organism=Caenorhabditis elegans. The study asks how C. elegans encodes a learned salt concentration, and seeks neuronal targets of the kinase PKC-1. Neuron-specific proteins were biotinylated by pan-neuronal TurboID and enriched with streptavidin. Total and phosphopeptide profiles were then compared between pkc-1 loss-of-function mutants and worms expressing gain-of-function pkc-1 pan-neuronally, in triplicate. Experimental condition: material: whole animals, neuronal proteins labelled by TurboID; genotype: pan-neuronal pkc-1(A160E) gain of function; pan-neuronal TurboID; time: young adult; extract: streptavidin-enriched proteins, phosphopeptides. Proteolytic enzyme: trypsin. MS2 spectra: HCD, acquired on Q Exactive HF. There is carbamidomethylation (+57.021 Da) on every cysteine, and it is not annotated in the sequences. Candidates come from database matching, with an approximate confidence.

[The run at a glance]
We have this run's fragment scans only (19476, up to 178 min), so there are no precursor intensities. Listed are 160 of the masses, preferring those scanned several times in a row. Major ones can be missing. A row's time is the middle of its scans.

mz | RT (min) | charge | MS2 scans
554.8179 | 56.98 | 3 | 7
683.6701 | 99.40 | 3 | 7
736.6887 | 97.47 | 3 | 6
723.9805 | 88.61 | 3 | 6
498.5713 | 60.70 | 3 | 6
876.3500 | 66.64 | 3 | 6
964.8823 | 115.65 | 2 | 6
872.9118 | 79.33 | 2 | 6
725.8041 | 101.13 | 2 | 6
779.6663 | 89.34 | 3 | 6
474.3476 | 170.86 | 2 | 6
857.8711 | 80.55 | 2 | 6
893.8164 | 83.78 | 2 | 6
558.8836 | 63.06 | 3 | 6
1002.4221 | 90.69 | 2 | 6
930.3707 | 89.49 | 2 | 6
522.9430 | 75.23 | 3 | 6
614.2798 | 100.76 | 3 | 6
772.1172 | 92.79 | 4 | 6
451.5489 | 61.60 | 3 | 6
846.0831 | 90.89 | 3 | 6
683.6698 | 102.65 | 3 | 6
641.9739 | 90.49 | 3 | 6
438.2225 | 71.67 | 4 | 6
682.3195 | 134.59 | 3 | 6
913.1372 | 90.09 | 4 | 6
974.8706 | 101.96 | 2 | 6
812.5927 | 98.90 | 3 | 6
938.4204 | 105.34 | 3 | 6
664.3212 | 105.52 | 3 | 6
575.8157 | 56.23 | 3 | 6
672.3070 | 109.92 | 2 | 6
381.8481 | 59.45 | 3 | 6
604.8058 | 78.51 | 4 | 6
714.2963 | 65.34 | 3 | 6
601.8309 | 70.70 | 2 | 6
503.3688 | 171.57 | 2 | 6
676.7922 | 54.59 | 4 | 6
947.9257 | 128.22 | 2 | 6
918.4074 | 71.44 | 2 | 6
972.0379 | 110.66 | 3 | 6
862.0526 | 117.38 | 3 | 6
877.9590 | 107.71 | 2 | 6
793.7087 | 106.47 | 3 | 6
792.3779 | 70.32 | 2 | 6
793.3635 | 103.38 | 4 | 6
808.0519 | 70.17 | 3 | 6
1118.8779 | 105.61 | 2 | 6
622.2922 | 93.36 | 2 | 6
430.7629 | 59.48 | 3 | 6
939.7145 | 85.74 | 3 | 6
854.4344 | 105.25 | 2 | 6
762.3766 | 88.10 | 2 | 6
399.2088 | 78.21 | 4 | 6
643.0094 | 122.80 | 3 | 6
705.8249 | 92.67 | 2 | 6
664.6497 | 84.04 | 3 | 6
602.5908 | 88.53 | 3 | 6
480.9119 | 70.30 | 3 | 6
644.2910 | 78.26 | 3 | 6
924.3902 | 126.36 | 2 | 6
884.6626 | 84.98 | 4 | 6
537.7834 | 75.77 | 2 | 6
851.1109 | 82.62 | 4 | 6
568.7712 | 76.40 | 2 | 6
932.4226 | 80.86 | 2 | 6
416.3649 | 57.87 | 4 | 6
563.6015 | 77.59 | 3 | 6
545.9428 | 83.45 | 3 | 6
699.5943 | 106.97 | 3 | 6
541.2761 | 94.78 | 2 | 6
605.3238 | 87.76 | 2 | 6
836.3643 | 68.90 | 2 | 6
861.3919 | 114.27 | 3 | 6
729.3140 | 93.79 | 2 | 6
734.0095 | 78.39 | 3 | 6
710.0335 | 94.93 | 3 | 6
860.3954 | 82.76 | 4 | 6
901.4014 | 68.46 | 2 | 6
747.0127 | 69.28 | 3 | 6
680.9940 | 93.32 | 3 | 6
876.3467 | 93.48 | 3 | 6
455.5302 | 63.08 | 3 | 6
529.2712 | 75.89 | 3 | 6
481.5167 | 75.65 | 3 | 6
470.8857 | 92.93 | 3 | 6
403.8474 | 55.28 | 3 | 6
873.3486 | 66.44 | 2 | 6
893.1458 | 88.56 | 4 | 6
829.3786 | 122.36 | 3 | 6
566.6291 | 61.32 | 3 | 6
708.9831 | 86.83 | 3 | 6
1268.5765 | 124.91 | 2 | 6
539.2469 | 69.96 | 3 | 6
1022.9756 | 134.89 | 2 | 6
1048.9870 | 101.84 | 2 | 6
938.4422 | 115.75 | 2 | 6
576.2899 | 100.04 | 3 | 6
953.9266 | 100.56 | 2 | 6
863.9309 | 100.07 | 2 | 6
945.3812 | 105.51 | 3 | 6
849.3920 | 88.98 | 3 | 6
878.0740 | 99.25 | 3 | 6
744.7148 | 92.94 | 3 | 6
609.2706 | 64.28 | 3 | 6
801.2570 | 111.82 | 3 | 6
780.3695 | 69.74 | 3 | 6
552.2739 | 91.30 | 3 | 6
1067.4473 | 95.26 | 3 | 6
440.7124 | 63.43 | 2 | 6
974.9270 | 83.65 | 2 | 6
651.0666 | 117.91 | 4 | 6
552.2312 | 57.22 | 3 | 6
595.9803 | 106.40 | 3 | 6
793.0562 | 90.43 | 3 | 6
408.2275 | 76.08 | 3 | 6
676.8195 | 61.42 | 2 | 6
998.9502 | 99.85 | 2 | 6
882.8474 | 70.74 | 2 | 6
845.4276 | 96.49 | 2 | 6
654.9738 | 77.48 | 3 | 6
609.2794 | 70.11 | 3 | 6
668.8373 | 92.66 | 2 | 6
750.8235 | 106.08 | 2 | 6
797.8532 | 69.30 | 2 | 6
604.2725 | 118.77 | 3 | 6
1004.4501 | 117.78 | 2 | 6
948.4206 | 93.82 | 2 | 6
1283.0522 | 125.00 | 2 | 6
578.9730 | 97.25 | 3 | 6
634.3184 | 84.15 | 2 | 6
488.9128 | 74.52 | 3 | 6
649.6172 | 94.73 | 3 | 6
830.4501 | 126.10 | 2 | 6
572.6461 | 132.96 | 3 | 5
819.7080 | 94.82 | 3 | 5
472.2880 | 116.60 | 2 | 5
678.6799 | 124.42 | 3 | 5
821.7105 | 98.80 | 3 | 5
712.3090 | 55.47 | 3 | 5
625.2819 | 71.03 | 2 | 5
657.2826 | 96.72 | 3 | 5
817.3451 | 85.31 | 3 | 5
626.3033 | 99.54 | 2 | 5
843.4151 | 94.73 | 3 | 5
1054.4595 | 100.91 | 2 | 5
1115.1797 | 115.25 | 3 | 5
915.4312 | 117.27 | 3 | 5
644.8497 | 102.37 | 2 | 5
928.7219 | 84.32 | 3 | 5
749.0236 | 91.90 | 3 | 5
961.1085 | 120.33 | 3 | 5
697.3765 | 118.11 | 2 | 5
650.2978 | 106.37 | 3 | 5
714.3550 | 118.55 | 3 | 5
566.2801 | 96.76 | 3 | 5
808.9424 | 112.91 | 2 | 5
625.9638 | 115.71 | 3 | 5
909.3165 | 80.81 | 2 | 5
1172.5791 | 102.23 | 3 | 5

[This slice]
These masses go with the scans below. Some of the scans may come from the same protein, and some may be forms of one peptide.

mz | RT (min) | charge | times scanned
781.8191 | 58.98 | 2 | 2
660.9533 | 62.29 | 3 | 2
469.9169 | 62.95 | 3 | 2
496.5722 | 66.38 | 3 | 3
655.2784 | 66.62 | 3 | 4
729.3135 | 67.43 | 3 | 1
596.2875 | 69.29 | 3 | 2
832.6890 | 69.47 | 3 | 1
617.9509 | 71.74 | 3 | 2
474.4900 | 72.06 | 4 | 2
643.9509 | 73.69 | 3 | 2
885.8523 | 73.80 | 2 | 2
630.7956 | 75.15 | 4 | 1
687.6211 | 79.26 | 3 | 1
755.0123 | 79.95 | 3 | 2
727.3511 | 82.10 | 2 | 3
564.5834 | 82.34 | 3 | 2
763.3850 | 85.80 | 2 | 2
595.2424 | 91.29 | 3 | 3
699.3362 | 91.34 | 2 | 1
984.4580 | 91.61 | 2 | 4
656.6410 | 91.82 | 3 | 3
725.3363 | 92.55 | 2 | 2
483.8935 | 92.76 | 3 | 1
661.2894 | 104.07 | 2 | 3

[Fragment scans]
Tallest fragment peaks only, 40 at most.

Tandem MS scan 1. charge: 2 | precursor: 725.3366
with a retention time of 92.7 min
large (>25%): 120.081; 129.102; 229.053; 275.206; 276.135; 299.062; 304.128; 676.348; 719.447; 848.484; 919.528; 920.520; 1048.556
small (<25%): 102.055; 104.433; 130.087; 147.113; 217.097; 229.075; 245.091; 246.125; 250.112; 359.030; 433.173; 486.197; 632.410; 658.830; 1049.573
Candidate: SS[Phospho]FEAESPFLKK
Confidence in the match: toss-up
Other contenders: S[Phospho]SFEAESPFLKK (toss-up)
Peak labels (first sequence):
- y1, 147.113
- y2, 275.206
- y5, 632.410
- y6, 719.447
- y7, 848.484
- y8, 919.528
- y9, 1048.556
- y1-H2O, 129.102
- y1-NH3, 130.087
- b3-H3PO4, 304.128
- b4-H3PO4, 433.173
- precursor-H3PO4^2, 676.348
- imm. E, 102.055
- imm. F, 120.081

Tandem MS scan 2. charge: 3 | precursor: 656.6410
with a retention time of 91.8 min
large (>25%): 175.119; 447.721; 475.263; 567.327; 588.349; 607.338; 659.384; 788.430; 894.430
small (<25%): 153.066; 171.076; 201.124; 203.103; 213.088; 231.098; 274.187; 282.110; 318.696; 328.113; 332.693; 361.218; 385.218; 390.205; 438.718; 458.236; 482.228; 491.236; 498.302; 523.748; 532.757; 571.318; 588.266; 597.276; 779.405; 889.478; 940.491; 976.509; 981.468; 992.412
Candidate: LRDLS[Phospho]PDDSTEALNSVR
Confidence in the match: near certain
Peak labels:
- y1, 175.119
- y2, 274.187
- y3, 361.218
- y4, 475.263
- y5, 588.349
- y6, 659.384
- y7, 788.430
- y8, 889.478
- y9, 976.509
- b3, 385.218
- b4, 498.302
- b8, 992.412
- y4-NH3, 458.236
- y5-NH3, 571.318
- b5-H3PO4, 567.327
- b6-H3PO4^2, 332.693
- b7-H3PO4, 779.405
- b7-H3PO4^2, 390.205
- b8-H3PO4, 894.430
- b8-H3PO4^2, 447.721
- b9-H3PO4, 981.468
- b9-H3PO4^2, 491.236
- TE-CO internal, 203.103
- PD internal, 213.088
- TE internal, 231.098
- PDD internal, 328.113

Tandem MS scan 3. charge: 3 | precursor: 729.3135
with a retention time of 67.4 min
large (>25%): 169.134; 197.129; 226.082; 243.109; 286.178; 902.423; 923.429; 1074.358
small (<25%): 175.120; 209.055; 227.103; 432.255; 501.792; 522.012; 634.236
Candidate: NQPEYEDIS[Phospho]KPEEDKER
Confidence in the match: very likely
Peak labels:
- y1, 175.120
- y3, 432.255
- y7, 902.423
- b2, 243.109
- y15-H3PO4^2, 923.429
- b2-NH3, 226.082
- b10-NH3^2, 634.236
- PE internal, 227.103

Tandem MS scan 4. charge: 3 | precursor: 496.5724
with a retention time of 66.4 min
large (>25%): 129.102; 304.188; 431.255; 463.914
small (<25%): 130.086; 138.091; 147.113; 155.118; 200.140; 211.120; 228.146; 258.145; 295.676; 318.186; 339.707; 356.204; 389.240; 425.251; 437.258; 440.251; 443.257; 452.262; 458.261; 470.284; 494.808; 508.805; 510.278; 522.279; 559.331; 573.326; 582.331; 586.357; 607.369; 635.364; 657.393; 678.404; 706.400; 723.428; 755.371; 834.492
Candidate: ARQPS[Phospho]IAKS[Phospho]LEK
Confidence in the match: near certain
Peak labels:
- y1, 147.113
- y3, 389.240
- y6, 755.371
- b2, 228.146
- b3, 356.204
- y1-H2O, 129.102
- y1-NH3, 130.086
- y2-H2O, 258.145
- y4-H3PO4, 458.261
- y5-H3PO4, 586.357
- y6-H3PO4, 657.393
- b2-NH3, 211.120
- b5-H3PO4, 522.279
- b6-H3PO4, 635.364
- b6-H3PO4^2, 318.186
- b7-H3PO4, 706.400
- b8-H3PO4, 834.492
- precursor-H3PO4^3, 463.914
- AK internal, 200.140

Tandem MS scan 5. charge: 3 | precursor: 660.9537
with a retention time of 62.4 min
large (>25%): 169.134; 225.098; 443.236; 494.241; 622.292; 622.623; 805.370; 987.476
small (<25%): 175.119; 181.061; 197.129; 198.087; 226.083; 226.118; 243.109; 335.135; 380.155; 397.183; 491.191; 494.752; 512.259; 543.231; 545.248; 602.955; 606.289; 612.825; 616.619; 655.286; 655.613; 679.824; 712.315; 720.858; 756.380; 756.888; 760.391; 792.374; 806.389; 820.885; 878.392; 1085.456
Candidate: QNGPQFSHPSGPHS[Phospho]PGNR
Confidence in the match: near certain
Peak labels:
- y1, 175.119
- y4, 443.236
- y10, 1085.456
- y10^2, 543.231
- b2, 243.109
- b4, 397.183
- y5-H3PO4, 512.259
- y10-H3PO4, 987.476
- y10-H3PO4^2, 494.241
- y12-H3PO4^2, 606.289
- y13-H3PO4^2, 679.824
- y15-H3PO4^2, 792.374
- y16-H3PO4^2, 820.885
- b2-H2O, 225.098
- b2-NH3, 226.083
- b4-NH3, 380.155
- b8-H2O, 878.392
- PQ internal, 226.118

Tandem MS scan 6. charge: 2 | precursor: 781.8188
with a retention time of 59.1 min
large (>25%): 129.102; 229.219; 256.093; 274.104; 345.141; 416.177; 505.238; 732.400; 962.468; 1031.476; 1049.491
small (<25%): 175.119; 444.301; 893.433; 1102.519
Candidate: ASDAASS[Phospho]STSINSER
Confidence in the match: likely
Other contenders: ASDAAS[Phospho]SSTSINSER (long shot)
Peak labels (first sequence):
- y1, 175.119
- y4, 505.238
- y8, 893.433
- b3, 274.104
- b4, 345.141
- b5, 416.177
- y10-H3PO4, 1049.491
- b3-H2O, 256.093

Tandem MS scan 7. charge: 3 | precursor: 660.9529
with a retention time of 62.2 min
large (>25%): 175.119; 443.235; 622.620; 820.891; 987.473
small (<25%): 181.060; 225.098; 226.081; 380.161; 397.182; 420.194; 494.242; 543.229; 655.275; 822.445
The same precursor as scan 5 and at about the same time. Shared peaks include scan 5's b4, y1, y4 and y10^2.
Candidate: QNGPQFSHPSGPHS[Phospho]PGNR
Confidence in the match: likely
Other contenders: QNGPQFSHPS[Phospho]GPHSPGNR (long shot)
Peak labels (first sequence):
- y1, 175.119
- y4, 443.235
- y10^2, 543.229
- y12^2, 655.275
- b4, 397.182
- y10-H3PO4, 987.473
- y10-H3PO4^2, 494.242
- y16-H3PO4^2, 820.891
- b2-H2O, 225.098
- b2-NH3, 226.081

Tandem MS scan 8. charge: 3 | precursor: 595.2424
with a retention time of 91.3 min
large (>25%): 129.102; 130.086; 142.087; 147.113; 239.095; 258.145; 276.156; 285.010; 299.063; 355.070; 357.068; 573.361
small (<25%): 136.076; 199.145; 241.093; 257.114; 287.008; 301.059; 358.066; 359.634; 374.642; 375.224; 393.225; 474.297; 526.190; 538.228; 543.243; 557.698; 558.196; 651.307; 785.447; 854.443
Candidate: unassigned

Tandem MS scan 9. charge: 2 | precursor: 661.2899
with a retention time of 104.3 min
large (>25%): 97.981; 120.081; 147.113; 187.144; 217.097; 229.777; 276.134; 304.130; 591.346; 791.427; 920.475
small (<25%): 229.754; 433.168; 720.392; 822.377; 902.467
Candidate: SS[Phospho]FEAESPFLK
Confidence in the match: toss-up
Other contenders: S[Phospho]SFEAESPFLK (toss-up)
Peak labels (first sequence):
- y1, 147.113
- y5, 591.346
- y6, 720.392
- y7, 791.427
- y8, 920.475
- y8-H2O, 902.467
- b3-H3PO4, 304.130
- b4-H3PO4, 433.168
- imm. F, 120.081

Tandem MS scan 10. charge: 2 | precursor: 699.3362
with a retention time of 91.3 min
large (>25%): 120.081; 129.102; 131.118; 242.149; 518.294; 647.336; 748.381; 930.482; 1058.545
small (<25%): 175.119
Candidate: LQQS[Phospho]LTELTER
Confidence in the match: near certain
Peak labels:
- y1, 175.119
- y4, 518.294
- y5, 647.336
- y6, 748.381
- b2, 242.149
- y8-H3PO4, 930.482
- y9-H3PO4, 1058.545

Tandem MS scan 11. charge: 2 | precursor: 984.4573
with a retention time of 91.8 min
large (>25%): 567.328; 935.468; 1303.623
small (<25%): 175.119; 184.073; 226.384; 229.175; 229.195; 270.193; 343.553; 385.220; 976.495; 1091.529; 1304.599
Same neutral mass as scan 2, in a different charge state and at about the same time. Recurring here: scan 2's b3, y1 and y9.
Candidate: LRDLS[Phospho]PDDSTEALNSVR
Confidence in the match: very likely
Peak labels:
- y1, 175.119
- y9, 976.495
- y10, 1091.529
- y12, 1303.623
- b2, 270.193
- b3, 385.220
- b5-H3PO4, 567.328
- precursor-H3PO4^2, 935.468

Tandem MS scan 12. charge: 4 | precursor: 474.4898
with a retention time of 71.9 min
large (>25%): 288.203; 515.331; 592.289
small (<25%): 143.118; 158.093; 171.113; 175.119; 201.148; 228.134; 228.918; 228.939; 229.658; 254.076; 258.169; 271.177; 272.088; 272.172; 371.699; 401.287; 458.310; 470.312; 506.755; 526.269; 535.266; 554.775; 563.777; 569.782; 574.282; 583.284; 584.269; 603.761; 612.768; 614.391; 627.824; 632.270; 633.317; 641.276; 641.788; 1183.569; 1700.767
Candidate: FRY[Phospho]RT[Phospho]NIIGVNILR
Confidence in the match: likely
Other contenders: FRY[Phospho]RT[Phospho]NIIVGNILR (long shot)
Peak labels (first sequence):
- y1, 175.119
- y2, 288.203
- y3, 401.287
- y3^2, 201.148
- y4, 515.331
- y4^2, 258.169
- b8^2, 612.768
- b9^2, 641.276
- b13^3, 574.282
- y1-NH3, 158.093
- y2-NH3, 271.177
- b8-H3PO4^2, 563.777
- b8-H2O^2, 603.761
- b9-H3PO4, 1183.569
- b9-H3PO4^2, 592.289
- b9-H2O^2, 632.270
- IG-CO internal, 143.118
- IG internal, 171.113
- NI internal, 228.134

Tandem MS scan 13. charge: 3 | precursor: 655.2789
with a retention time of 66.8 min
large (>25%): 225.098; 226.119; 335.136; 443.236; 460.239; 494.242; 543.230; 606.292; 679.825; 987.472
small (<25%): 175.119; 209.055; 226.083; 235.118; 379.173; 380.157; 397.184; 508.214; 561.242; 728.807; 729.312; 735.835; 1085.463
Compared with scan 5, this peptide measures about 17.02 Da lighter. Shared peaks include that scan's y1, y4 and y10^2. Moved by the same mass: scan 5's b2 to 226.083, b4 to 380.157.
Candidate: [Gln->pyro-Glu]-QNGPQFSHPSGPHS[Phospho]PGNR
Confidence in the match: very likely
Peak labels:
- y1, 175.119
- y4, 443.236
- y10^2, 543.230
- y13^2, 728.807
- y15^3, 561.242
- b2, 226.083
- b4, 380.157
- b5, 508.214
- y10-H3PO4, 987.472
- y10-H3PO4^2, 494.242
- y12-H3PO4^2, 606.292
- y13-H3PO4^2, 679.825
- b2-NH3, 209.055
- SH internal, 225.098
- PQ internal, 226.119
- HP internal, 235.118
- HPSG internal, 379.173
- NGPQ internal, 397.184
- y13^2 M+1, 729.312

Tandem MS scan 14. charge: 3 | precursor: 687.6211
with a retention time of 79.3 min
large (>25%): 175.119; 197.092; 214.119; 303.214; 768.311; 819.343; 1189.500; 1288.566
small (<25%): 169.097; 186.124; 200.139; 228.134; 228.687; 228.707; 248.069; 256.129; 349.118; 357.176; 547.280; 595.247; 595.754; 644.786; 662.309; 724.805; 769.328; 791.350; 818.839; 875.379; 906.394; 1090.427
Candidate: VNLTSCVVS[Phospho]DDEDEDKR
Confidence in the match: near certain
Peak labels:
- y1, 175.119
- y2, 303.214
- y4, 547.280
- y5, 662.309
- y6, 791.350
- b2, 214.119
- y9-H3PO4, 1090.427
- y10-H3PO4, 1189.500
- y10-H3PO4^2, 595.247
- y11-H3PO4, 1288.566
- y11-H3PO4^2, 644.786
- y12-H3PO4^2, 724.805
- y13-H3PO4^2, 768.311
- y14-H3PO4^2, 818.839
- y15-H3PO4^2, 875.379
- b2-NH3, 197.092
- a2, 186.124
- NL-CO internal, 200.139
- NL internal, 228.134
- SC internal, 248.069
- TSC internal, 349.118
- y14-H3PO4^2 M+1, 819.343

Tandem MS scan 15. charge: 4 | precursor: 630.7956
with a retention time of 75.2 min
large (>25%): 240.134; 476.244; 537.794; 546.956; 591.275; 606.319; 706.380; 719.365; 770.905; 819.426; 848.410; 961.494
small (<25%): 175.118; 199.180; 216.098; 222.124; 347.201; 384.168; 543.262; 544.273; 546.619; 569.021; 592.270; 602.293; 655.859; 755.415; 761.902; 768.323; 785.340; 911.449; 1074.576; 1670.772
Candidate: EKTNENS[Phospho]PETVHLIEKDETAR
Confidence in the match: very likely
Other contenders: EKT[Phospho]NENSPETVHLIEKDETAR (long shot)
Peak labels (first sequence):
- y1, 175.118
- y3, 347.201
- y4, 476.244
- y5, 591.275
- y6, 719.365
- y7, 848.410
- y8, 961.494
- y9, 1074.576
- y9^2, 537.794
- y10^2, 606.319
- y11^2, 655.859
- y12^2, 706.380
- y13^2, 770.905
- y14^2, 819.426
- y14^3, 546.619
- y15^3, 602.293
- y13-H2O^2, 761.902
- b2-H2O, 240.134
- b7-H3PO4, 785.340
- TN internal, 216.098
- y14^3 M+1, 546.956

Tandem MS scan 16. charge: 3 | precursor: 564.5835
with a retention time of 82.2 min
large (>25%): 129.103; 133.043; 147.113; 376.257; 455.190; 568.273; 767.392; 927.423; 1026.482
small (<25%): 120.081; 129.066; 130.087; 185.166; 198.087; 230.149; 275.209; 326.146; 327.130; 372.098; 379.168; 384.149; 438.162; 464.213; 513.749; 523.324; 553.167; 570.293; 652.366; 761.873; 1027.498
Candidate: AGS[Phospho]QEIVCDEFTKK
Confidence in the match: near certain
Peak labels:
- y1, 147.113
- y2, 275.209
- y3, 376.257
- y4, 523.324
- y5, 652.366
- y6, 767.392
- y7, 927.423
- y7^2, 464.213
- y8^2, 513.749
- y9^2, 570.293
- b2, 129.066
- b5, 553.167
- y1-H2O, 129.103
- y1-NH3, 130.087
- b3-H3PO4, 198.087
- b4-H3PO4, 326.146
- b5-H3PO4, 455.190
- b6-H3PO4, 568.273
- TK internal, 230.149
- imm. F, 120.081
- imm. C(cam), 133.043

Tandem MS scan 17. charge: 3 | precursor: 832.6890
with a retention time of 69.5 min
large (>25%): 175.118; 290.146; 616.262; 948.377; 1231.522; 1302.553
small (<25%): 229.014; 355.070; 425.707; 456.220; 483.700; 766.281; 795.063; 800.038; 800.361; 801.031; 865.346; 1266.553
Candidate: REST[Phospho]PDVTVEAPEDENKNDDR
Confidence in the match: likely
Other contenders: RES[Phospho]TPDVTVEAPEDENKNDDR (long shot)
Peak labels (first sequence):
- y1, 175.118
- y2, 290.146
- y10, 1231.522
- y10^2, 616.262
- y11, 1302.553
- b6, 766.281
- b7, 865.346
- b8^2, 483.700
- b4-H3PO4, 456.220
- b8-H2O, 948.377
- precursor-H3PO4^3, 800.038

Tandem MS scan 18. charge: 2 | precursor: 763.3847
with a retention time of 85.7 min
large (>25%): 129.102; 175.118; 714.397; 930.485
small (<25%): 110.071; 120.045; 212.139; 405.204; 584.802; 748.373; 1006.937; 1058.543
Candidate: KLQQS[Phospho]LTELTER
Confidence in the match: likely
Other contenders: KLQQSLT[Phospho]ELTER (long shot)
Peak labels (first sequence):
- y1, 175.118
- y3, 405.204
- y6, 748.373
- y8-H3PO4, 930.485
- y9-H3PO4, 1058.543
- precursor-H3PO4^2, 714.397

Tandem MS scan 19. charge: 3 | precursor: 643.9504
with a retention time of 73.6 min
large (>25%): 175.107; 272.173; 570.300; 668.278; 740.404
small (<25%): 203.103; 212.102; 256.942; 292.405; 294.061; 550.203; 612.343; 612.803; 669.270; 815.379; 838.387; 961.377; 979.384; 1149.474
Candidate: TTCDREESLGLTQS[Phospho]PR
Confidence in the match: very likely
Peak labels:
- y2, 272.173
- y5, 668.278
- y7, 838.387
- b2, 203.103
- b8, 979.384
- b10, 1149.474
- y4-NH3, 550.203
- y5-H3PO4, 570.300
- y7-H3PO4, 740.404
- y14-H3PO4^2, 815.379
- b8-H2O, 961.377
- a2, 175.107

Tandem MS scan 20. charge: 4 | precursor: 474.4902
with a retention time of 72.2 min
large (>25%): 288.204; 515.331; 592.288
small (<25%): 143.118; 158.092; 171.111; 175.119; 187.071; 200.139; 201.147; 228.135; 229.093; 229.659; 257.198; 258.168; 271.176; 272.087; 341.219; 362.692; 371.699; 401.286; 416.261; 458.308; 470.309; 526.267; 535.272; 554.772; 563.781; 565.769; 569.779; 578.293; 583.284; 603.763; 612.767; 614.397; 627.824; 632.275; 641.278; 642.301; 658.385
Candidate: FRY[Phospho]RT[Phospho]NIIGVNILR
Confidence in the match: toss-up
Other contenders: FRY[Phospho]RT[Phospho]NIIVGNILR (long shot)
Peak labels (first sequence):
- y1, 175.119
- y2, 288.204
- y3, 401.286
- y3^2, 201.147
- y4, 515.331
- y4^2, 258.168
- y5, 614.397
- b8^2, 612.767
- b9^2, 641.278
- y1-NH3, 158.092
- y2-NH3, 271.176
- b8-H3PO4^2, 563.781
- b8-H2O^2, 603.763
- b9-H3PO4^2, 592.288
- b9-H2O^2, 632.275
- IG-CO internal, 143.118
- IG internal, 171.111
- NI-CO internal, 200.139
- NI internal, 228.135
- NII internal, 341.219

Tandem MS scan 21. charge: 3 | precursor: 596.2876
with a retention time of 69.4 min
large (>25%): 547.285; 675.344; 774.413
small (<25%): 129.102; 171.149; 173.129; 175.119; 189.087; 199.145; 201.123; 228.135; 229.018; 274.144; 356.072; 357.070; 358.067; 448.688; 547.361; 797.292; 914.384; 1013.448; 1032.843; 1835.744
Candidate: AHGSS[Phospho]PPTVVVQPSTSR
Confidence in the match: likely
Other contenders: AHGS[Phospho]SPPTVVVQPSTSR (long shot)
Peak labels (first sequence):
- y1, 175.119
- y5, 547.285
- y5^2, 274.144
- y6, 675.344
- y7, 774.413
- b9, 914.384
- b10, 1013.448
- b9-H2O^2, 448.688
- VV-CO internal, 171.149
- TV-CO internal, 173.129
- ST internal, 189.087
- VV internal, 199.145
- TV internal, 201.123
- VQ internal, 228.135

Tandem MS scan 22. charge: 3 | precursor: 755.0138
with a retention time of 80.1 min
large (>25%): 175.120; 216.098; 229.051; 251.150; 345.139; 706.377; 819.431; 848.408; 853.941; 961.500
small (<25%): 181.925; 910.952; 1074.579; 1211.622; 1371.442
Relative to scan 15, the neutral mass is about 257.13 Da lighter. Recurring here: that scan's y1, y7, y8, y9, y12^2 and y14^2.
Candidate: TNENS[Phospho]PETVHLIEKDETAR
Confidence in the match: near certain
Peak labels:
- y1, 175.120
- y7, 848.408
- y8, 961.500
- y9, 1074.579
- y10, 1211.622
- y12^2, 706.377
- y14^2, 819.431
- b2, 216.098
- b3, 345.139
- y15-H3PO4^2, 853.941
- y16-H3PO4^2, 910.952
- HL internal, 251.150

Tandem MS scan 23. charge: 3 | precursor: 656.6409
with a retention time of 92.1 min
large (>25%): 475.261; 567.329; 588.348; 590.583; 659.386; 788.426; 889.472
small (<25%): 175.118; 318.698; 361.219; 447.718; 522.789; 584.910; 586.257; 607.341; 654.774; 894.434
The same precursor as scan 2 and at about the same time. Shared peaks include that scan's y1, y3, y4, y5, y6, y7 and y8.
Candidate: LRDLS[Phospho]PDDSTEALNSVR
Confidence in the match: near certain
Peak labels:
- y1, 175.118
- y3, 361.219
- y4, 475.261
- y5, 588.348
- y6, 659.386
- y7, 788.426
- y8, 889.472
- b5-H3PO4, 567.329
- b8-H3PO4, 894.434
- b8-H3PO4^2, 447.718

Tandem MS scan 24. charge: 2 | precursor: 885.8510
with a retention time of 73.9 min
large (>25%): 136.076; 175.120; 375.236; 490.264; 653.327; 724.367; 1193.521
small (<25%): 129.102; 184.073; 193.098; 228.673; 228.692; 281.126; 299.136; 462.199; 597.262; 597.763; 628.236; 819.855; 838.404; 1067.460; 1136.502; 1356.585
Candidate: GTTGYGS[Phospho]DNNAYDTVR
Confidence in the match: near certain
Peak labels:
- y1, 175.120
- y3, 375.236
- y4, 490.264
- y5, 653.327
- y6, 724.367
- y7, 838.404
- y10-H3PO4, 1136.502
- y11-H3PO4, 1193.521
- y11-H3PO4^2, 597.262
- y12-H3PO4, 1356.585
- b4-H2O, 299.136
- b5-H2O, 462.199
- imm. Y, 136.076
- y11-H3PO4^2 M+1, 597.763

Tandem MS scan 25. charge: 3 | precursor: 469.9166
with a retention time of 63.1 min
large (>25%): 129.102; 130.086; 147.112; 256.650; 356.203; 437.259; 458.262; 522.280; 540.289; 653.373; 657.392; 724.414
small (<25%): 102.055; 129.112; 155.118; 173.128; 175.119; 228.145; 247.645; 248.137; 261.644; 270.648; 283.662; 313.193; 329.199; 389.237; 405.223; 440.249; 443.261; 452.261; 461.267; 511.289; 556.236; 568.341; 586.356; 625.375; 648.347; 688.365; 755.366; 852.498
Against scan 4, the neutral mass is about 79.97 Da lighter. Shared peaks include scan 4's b2, b3, y1, y3 and y6.
Candidate: ARQPSIAKS[Phospho]LEK
Confidence in the match: near certain
Peak labels:
- y1, 147.112
- y3, 389.237
- y4, 556.236
- y6, 755.366
- b2, 228.145
- b3, 356.203
- b5, 540.289
- b5^2, 270.648
- b6, 653.373
- b7, 724.414
- b8, 852.498
- y1-H2O, 129.102
- y1-NH3, 130.086
- y4-H3PO4, 458.262
- y5-H3PO4, 586.356
- y6-H3PO4, 657.392
- y6-H3PO4^2, 329.199
- b5-H2O, 522.280
- b5-H2O^2, 261.644
- b9-H3PO4^2, 461.267
- a6, 625.375
- precursor-H3PO4^3, 437.259
- imm. E, 102.055
- imm. R, 129.112

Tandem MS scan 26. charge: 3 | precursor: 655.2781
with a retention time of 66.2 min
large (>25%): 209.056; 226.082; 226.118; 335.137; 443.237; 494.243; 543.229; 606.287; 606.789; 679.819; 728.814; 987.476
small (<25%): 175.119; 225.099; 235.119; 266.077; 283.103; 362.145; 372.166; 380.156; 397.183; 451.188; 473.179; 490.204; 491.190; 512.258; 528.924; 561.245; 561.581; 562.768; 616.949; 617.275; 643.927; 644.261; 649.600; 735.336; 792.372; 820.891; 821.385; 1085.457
Same precursor as scan 13. Recurring here: that scan's b2, b4, y1, y4, y10^2, y13^2 and y15^3.
Candidate: [Gln->pyro-Glu]-QNGPQFSHPSGPHS[Phospho]PGNR
Confidence in the match: near certain
Peak labels:
- y1, 175.119
- y4, 443.237
- y8^2, 451.188
- y10, 1085.457
- y10^2, 543.229
- y13^2, 728.814
- y15^3, 561.245
- b2, 226.082
- b3, 283.103
- b4, 380.156
- y5-H3PO4, 512.258
- y10-H3PO4, 987.476
- y10-H3PO4^2, 494.243
- y11-H3PO4^2, 562.768
- y12-H3PO4^2, 606.287
- y13-H3PO4^2, 679.819
- y15-H3PO4^2, 792.372
- y16-H3PO4^2, 820.891
- b2-NH3, 209.056
- b3-NH3, 266.077
- b4-H2O, 362.145
- b5-H2O, 490.204
- b5-NH3, 491.190
- precursor-NH3^3, 649.600
- SH internal, 225.099
- PQ internal, 226.118
- HP internal, 235.119
- FSH internal, 372.166
- NGPQ internal, 397.183
- y15^3 M+1, 561.581
- y12-H3PO4^2 M+1, 606.789

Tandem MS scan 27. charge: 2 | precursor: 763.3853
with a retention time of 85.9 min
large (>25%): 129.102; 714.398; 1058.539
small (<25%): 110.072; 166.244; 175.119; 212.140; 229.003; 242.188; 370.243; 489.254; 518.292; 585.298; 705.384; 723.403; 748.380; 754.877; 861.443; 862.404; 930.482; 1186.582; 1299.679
Relative to scan 10, this peptide measures about 128.10 Da heavier. Recurring here: scan 10's y1, y4 and y6. Moved by the same mass: scan 10's b2 to 370.243 (b3 here).
Candidate: KLQQS[Phospho]LTELTER
Confidence in the match: very likely
Other contenders: KLQQSLT[Phospho]ELTER (long shot)
Peak labels (first sequence):
- y1, 175.119
- y4, 518.292
- y6, 748.380
- b2, 242.188
- b3, 370.243
- y8-H3PO4, 930.482
- y9-H3PO4, 1058.539
- y11-H3PO4, 1299.679
- b7-NH3, 862.404
- precursor-H3PO4^2, 714.398
- precursor-NH3^2, 754.877

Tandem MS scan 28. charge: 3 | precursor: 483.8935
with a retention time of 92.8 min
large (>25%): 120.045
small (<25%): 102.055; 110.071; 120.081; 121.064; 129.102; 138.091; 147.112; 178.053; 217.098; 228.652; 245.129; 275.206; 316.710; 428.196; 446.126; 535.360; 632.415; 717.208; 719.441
Candidate: SS[Phospho]FEAESPFLKK
Confidence in the match: toss-up
Other contenders: S[Phospho]SFEAESPFLKK (long shot); SSFEAES[Phospho]PFLKK (long shot)
Peak labels (first sequence):
- y1, 147.112
- y2, 275.206
- y4, 535.360
- y5, 632.415
- y5^2, 316.710
- y6, 719.441
- y1-H2O, 129.102
- imm. E, 102.055
- imm. F, 120.081

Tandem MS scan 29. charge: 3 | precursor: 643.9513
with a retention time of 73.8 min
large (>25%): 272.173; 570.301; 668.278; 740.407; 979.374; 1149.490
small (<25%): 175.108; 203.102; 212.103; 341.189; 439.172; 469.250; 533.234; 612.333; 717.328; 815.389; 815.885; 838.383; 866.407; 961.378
Same precursor as scan 19 and at about the same time. The peaks in common include that scan's b2, b8, b10, y2, y5 and y7.
Candidate: TTCDREESLGLTQS[Phospho]PR
Confidence in the match: near certain
Peak labels:
- y2, 272.173
- y3, 439.172
- y5, 668.278
- y7, 838.383
- b2, 203.102
- b8, 979.374
- b10, 1149.490
- y3-H3PO4, 341.189
- y4-H3PO4, 469.250
- y5-H3PO4, 570.301
- y7-H3PO4, 740.407
- y14-H3PO4^2, 815.389
- b8-H2O, 961.378
- a2, 175.108
- y14-H3PO4^2 M+1, 815.885

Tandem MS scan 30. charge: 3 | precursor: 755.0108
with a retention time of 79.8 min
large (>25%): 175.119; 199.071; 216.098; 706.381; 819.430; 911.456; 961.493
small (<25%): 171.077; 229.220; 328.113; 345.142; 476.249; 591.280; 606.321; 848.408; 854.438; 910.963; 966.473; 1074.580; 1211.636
Same precursor as scan 22 and at about the same time. Recurring here: scan 22's b3, y1, y7, y8, y9, y10, y12^2 and y14^2.
Candidate: TNENS[Phospho]PETVHLIEKDETAR
Confidence in the match: near certain
Peak labels:
- y1, 175.119
- y4, 476.249
- y5, 591.280
- y7, 848.408
- y8, 961.493
- y9, 1074.580
- y10, 1211.636
- y10^2, 606.321
- y12^2, 706.381
- y14^2, 819.430
- b2, 216.098
- b3, 345.142
- y16-H3PO4^2, 910.963
- b2-NH3, 199.071
- b3-NH3, 328.113

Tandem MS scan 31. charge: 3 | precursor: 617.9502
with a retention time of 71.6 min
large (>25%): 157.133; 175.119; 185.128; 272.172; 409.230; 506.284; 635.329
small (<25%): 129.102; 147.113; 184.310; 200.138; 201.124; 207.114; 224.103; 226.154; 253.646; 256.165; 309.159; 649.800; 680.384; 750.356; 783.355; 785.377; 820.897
Candidate: LAALSHDNS[Phospho]IDEPPHR
Confidence in the match: likely
Other contenders: LAALS[Phospho]HDNSIDEPPHR (long shot)
Peak labels (first sequence):
- y1, 175.119
- y3, 409.230
- y4, 506.284
- y4^2, 253.646
- y5, 635.329
- y6, 750.356
- b2, 185.128
- b3, 256.165
- y5-H2O^2, 309.159
- y11-H3PO4^2, 649.800
- y14-H3PO4^2, 785.377
- y15-H3PO4^2, 820.897
- a2, 157.133
- LS internal, 201.124

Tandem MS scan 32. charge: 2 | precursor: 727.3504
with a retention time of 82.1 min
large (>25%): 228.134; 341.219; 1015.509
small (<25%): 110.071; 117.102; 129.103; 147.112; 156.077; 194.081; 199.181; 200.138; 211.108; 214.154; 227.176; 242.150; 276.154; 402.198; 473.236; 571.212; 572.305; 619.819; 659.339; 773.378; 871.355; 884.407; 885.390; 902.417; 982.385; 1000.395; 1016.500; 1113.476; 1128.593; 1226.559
Candidate: VQILENSVAGS[Phospho]EK
Confidence in the match: near certain
Peak labels:
- y1, 147.112
- y2, 276.154
- y5, 571.212
- y8, 871.355
- y9, 1000.395
- y10, 1113.476
- y11, 1226.559
- b2, 228.134
- b3, 341.219
- y1-H2O, 129.103
- y4-H3PO4, 402.198
- y5-H3PO4, 473.236
- y6-H3PO4, 572.305
- y7-H3PO4, 659.339
- y8-H3PO4, 773.378
- y9-H3PO4, 902.417
- y9-H2O, 982.385
- y10-H3PO4, 1015.509
- y11-H3PO4, 1128.593
- b2-NH3, 211.108
- a2, 200.138
- IL-CO internal, 199.181
- QI-CO internal, 214.154
- IL internal, 227.176
- QI internal, 242.150

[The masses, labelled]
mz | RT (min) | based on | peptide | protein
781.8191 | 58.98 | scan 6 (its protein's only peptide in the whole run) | ASDAASS[Phospho]STSINSER (site uncertain) | cls-2 (rests on one peptide)
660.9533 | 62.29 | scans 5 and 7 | QNGPQFSHPSGPHS[Phospho]PGNR | patr-1
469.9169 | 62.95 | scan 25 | ARQPSIAKS[Phospho]LEK | C28H8.3
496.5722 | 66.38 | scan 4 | ARQPS[Phospho]IAKS[Phospho]LEK | C28H8.3
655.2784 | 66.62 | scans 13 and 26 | [Gln->pyro-Glu]-QNGPQFSHPSGPHS[Phospho]PGNR | patr-1
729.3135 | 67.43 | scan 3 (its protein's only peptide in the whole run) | NQPEYEDIS[Phospho]KPEEDKER | bli-1 (rests on one peptide)
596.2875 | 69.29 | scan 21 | AHGSS[Phospho]PPTVVVQPSTSR (site uncertain) | T09B9.4
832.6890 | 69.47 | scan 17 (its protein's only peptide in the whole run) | REST[Phospho]PDVTVEAPEDENKNDDR (site uncertain) | kcnl-1 (rests on one peptide)
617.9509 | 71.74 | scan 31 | LAALSHDNS[Phospho]IDEPPHR (site uncertain) | T09B9.4
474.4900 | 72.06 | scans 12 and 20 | FRY[Phospho]RT[Phospho]NIIGVNILR (uncertain) | -
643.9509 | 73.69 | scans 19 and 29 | TTCDREESLGLTQS[Phospho]PR | C11E4.6
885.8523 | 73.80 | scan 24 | GTTGYGS[Phospho]DNNAYDTVR | let-805
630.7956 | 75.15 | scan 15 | EKTNENS[Phospho]PETVHLIEKDETAR (site uncertain) | nkcc-1
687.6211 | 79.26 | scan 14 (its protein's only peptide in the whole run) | VNLTSCVVS[Phospho]DDEDEDKR | tub-1 (rests on one peptide)
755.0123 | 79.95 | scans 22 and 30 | TNENS[Phospho]PETVHLIEKDETAR | nkcc-1
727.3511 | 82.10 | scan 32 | VQILENSVAGS[Phospho]EK | C28H8.3
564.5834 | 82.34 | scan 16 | AGS[Phospho]QEIVCDEFTKK | dgk-5
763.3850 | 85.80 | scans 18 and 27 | KLQQS[Phospho]LTELTER (site uncertain) | let-805
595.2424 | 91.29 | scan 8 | no label | -
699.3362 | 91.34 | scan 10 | LQQS[Phospho]LTELTER | let-805
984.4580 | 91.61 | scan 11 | LRDLS[Phospho]PDDSTEALNSVR | C11E4.6
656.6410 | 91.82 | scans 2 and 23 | LRDLS[Phospho]PDDSTEALNSVR | C11E4.6
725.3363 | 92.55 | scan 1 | SS[Phospho]FEAESPFLKK (site uncertain) | patr-1
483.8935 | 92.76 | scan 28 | SS[Phospho]FEAESPFLKK (site uncertain) | patr-1
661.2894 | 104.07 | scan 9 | SS[Phospho]FEAESPFLK (site uncertain) | patr-1

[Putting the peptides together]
- Scans 1, 5, 7, 9, 13, 26 and 28: 3 peptides of Protein PAT1 homolog 1 (patr-1, Q20374). These scans cover residues 113-124 and 401-418 of its 833 residues.
- Scans 2, 11, 19, 23 and 29: 2 peptides of ANK_REP_REGION domain-containing protein (C11E4.6, Q93203). These scans cover residues 372-388 and 564-579 of its 1170 residues.
- Scans 4, 25 and 32: 2 peptides of Uncharacterized helicase C28H8.3 (C28H8.3, Q09475). These scans cover residues 29-53 of its 1714 residues.
- Scans 10, 18, 24 and 27: 3 peptides of Fibronectin type-III domain-containing protein (let-805, Q9UB28). These scans cover residues 4119-4130 and 4330-4345 of its 4450 residues.
- Scans 15, 22 and 30: 2 peptides of Solute carrier family 12 member 1 (nkcc-1, H8ESD5). These scans cover residues 913-933 of its 1235 residues.
- Scans 21 and 31: 2 peptides of Uncharacterized protein T09B9.4 (T09B9.4, Q09350). These scans cover residues 446-461 and 468-484 of its 528 residues.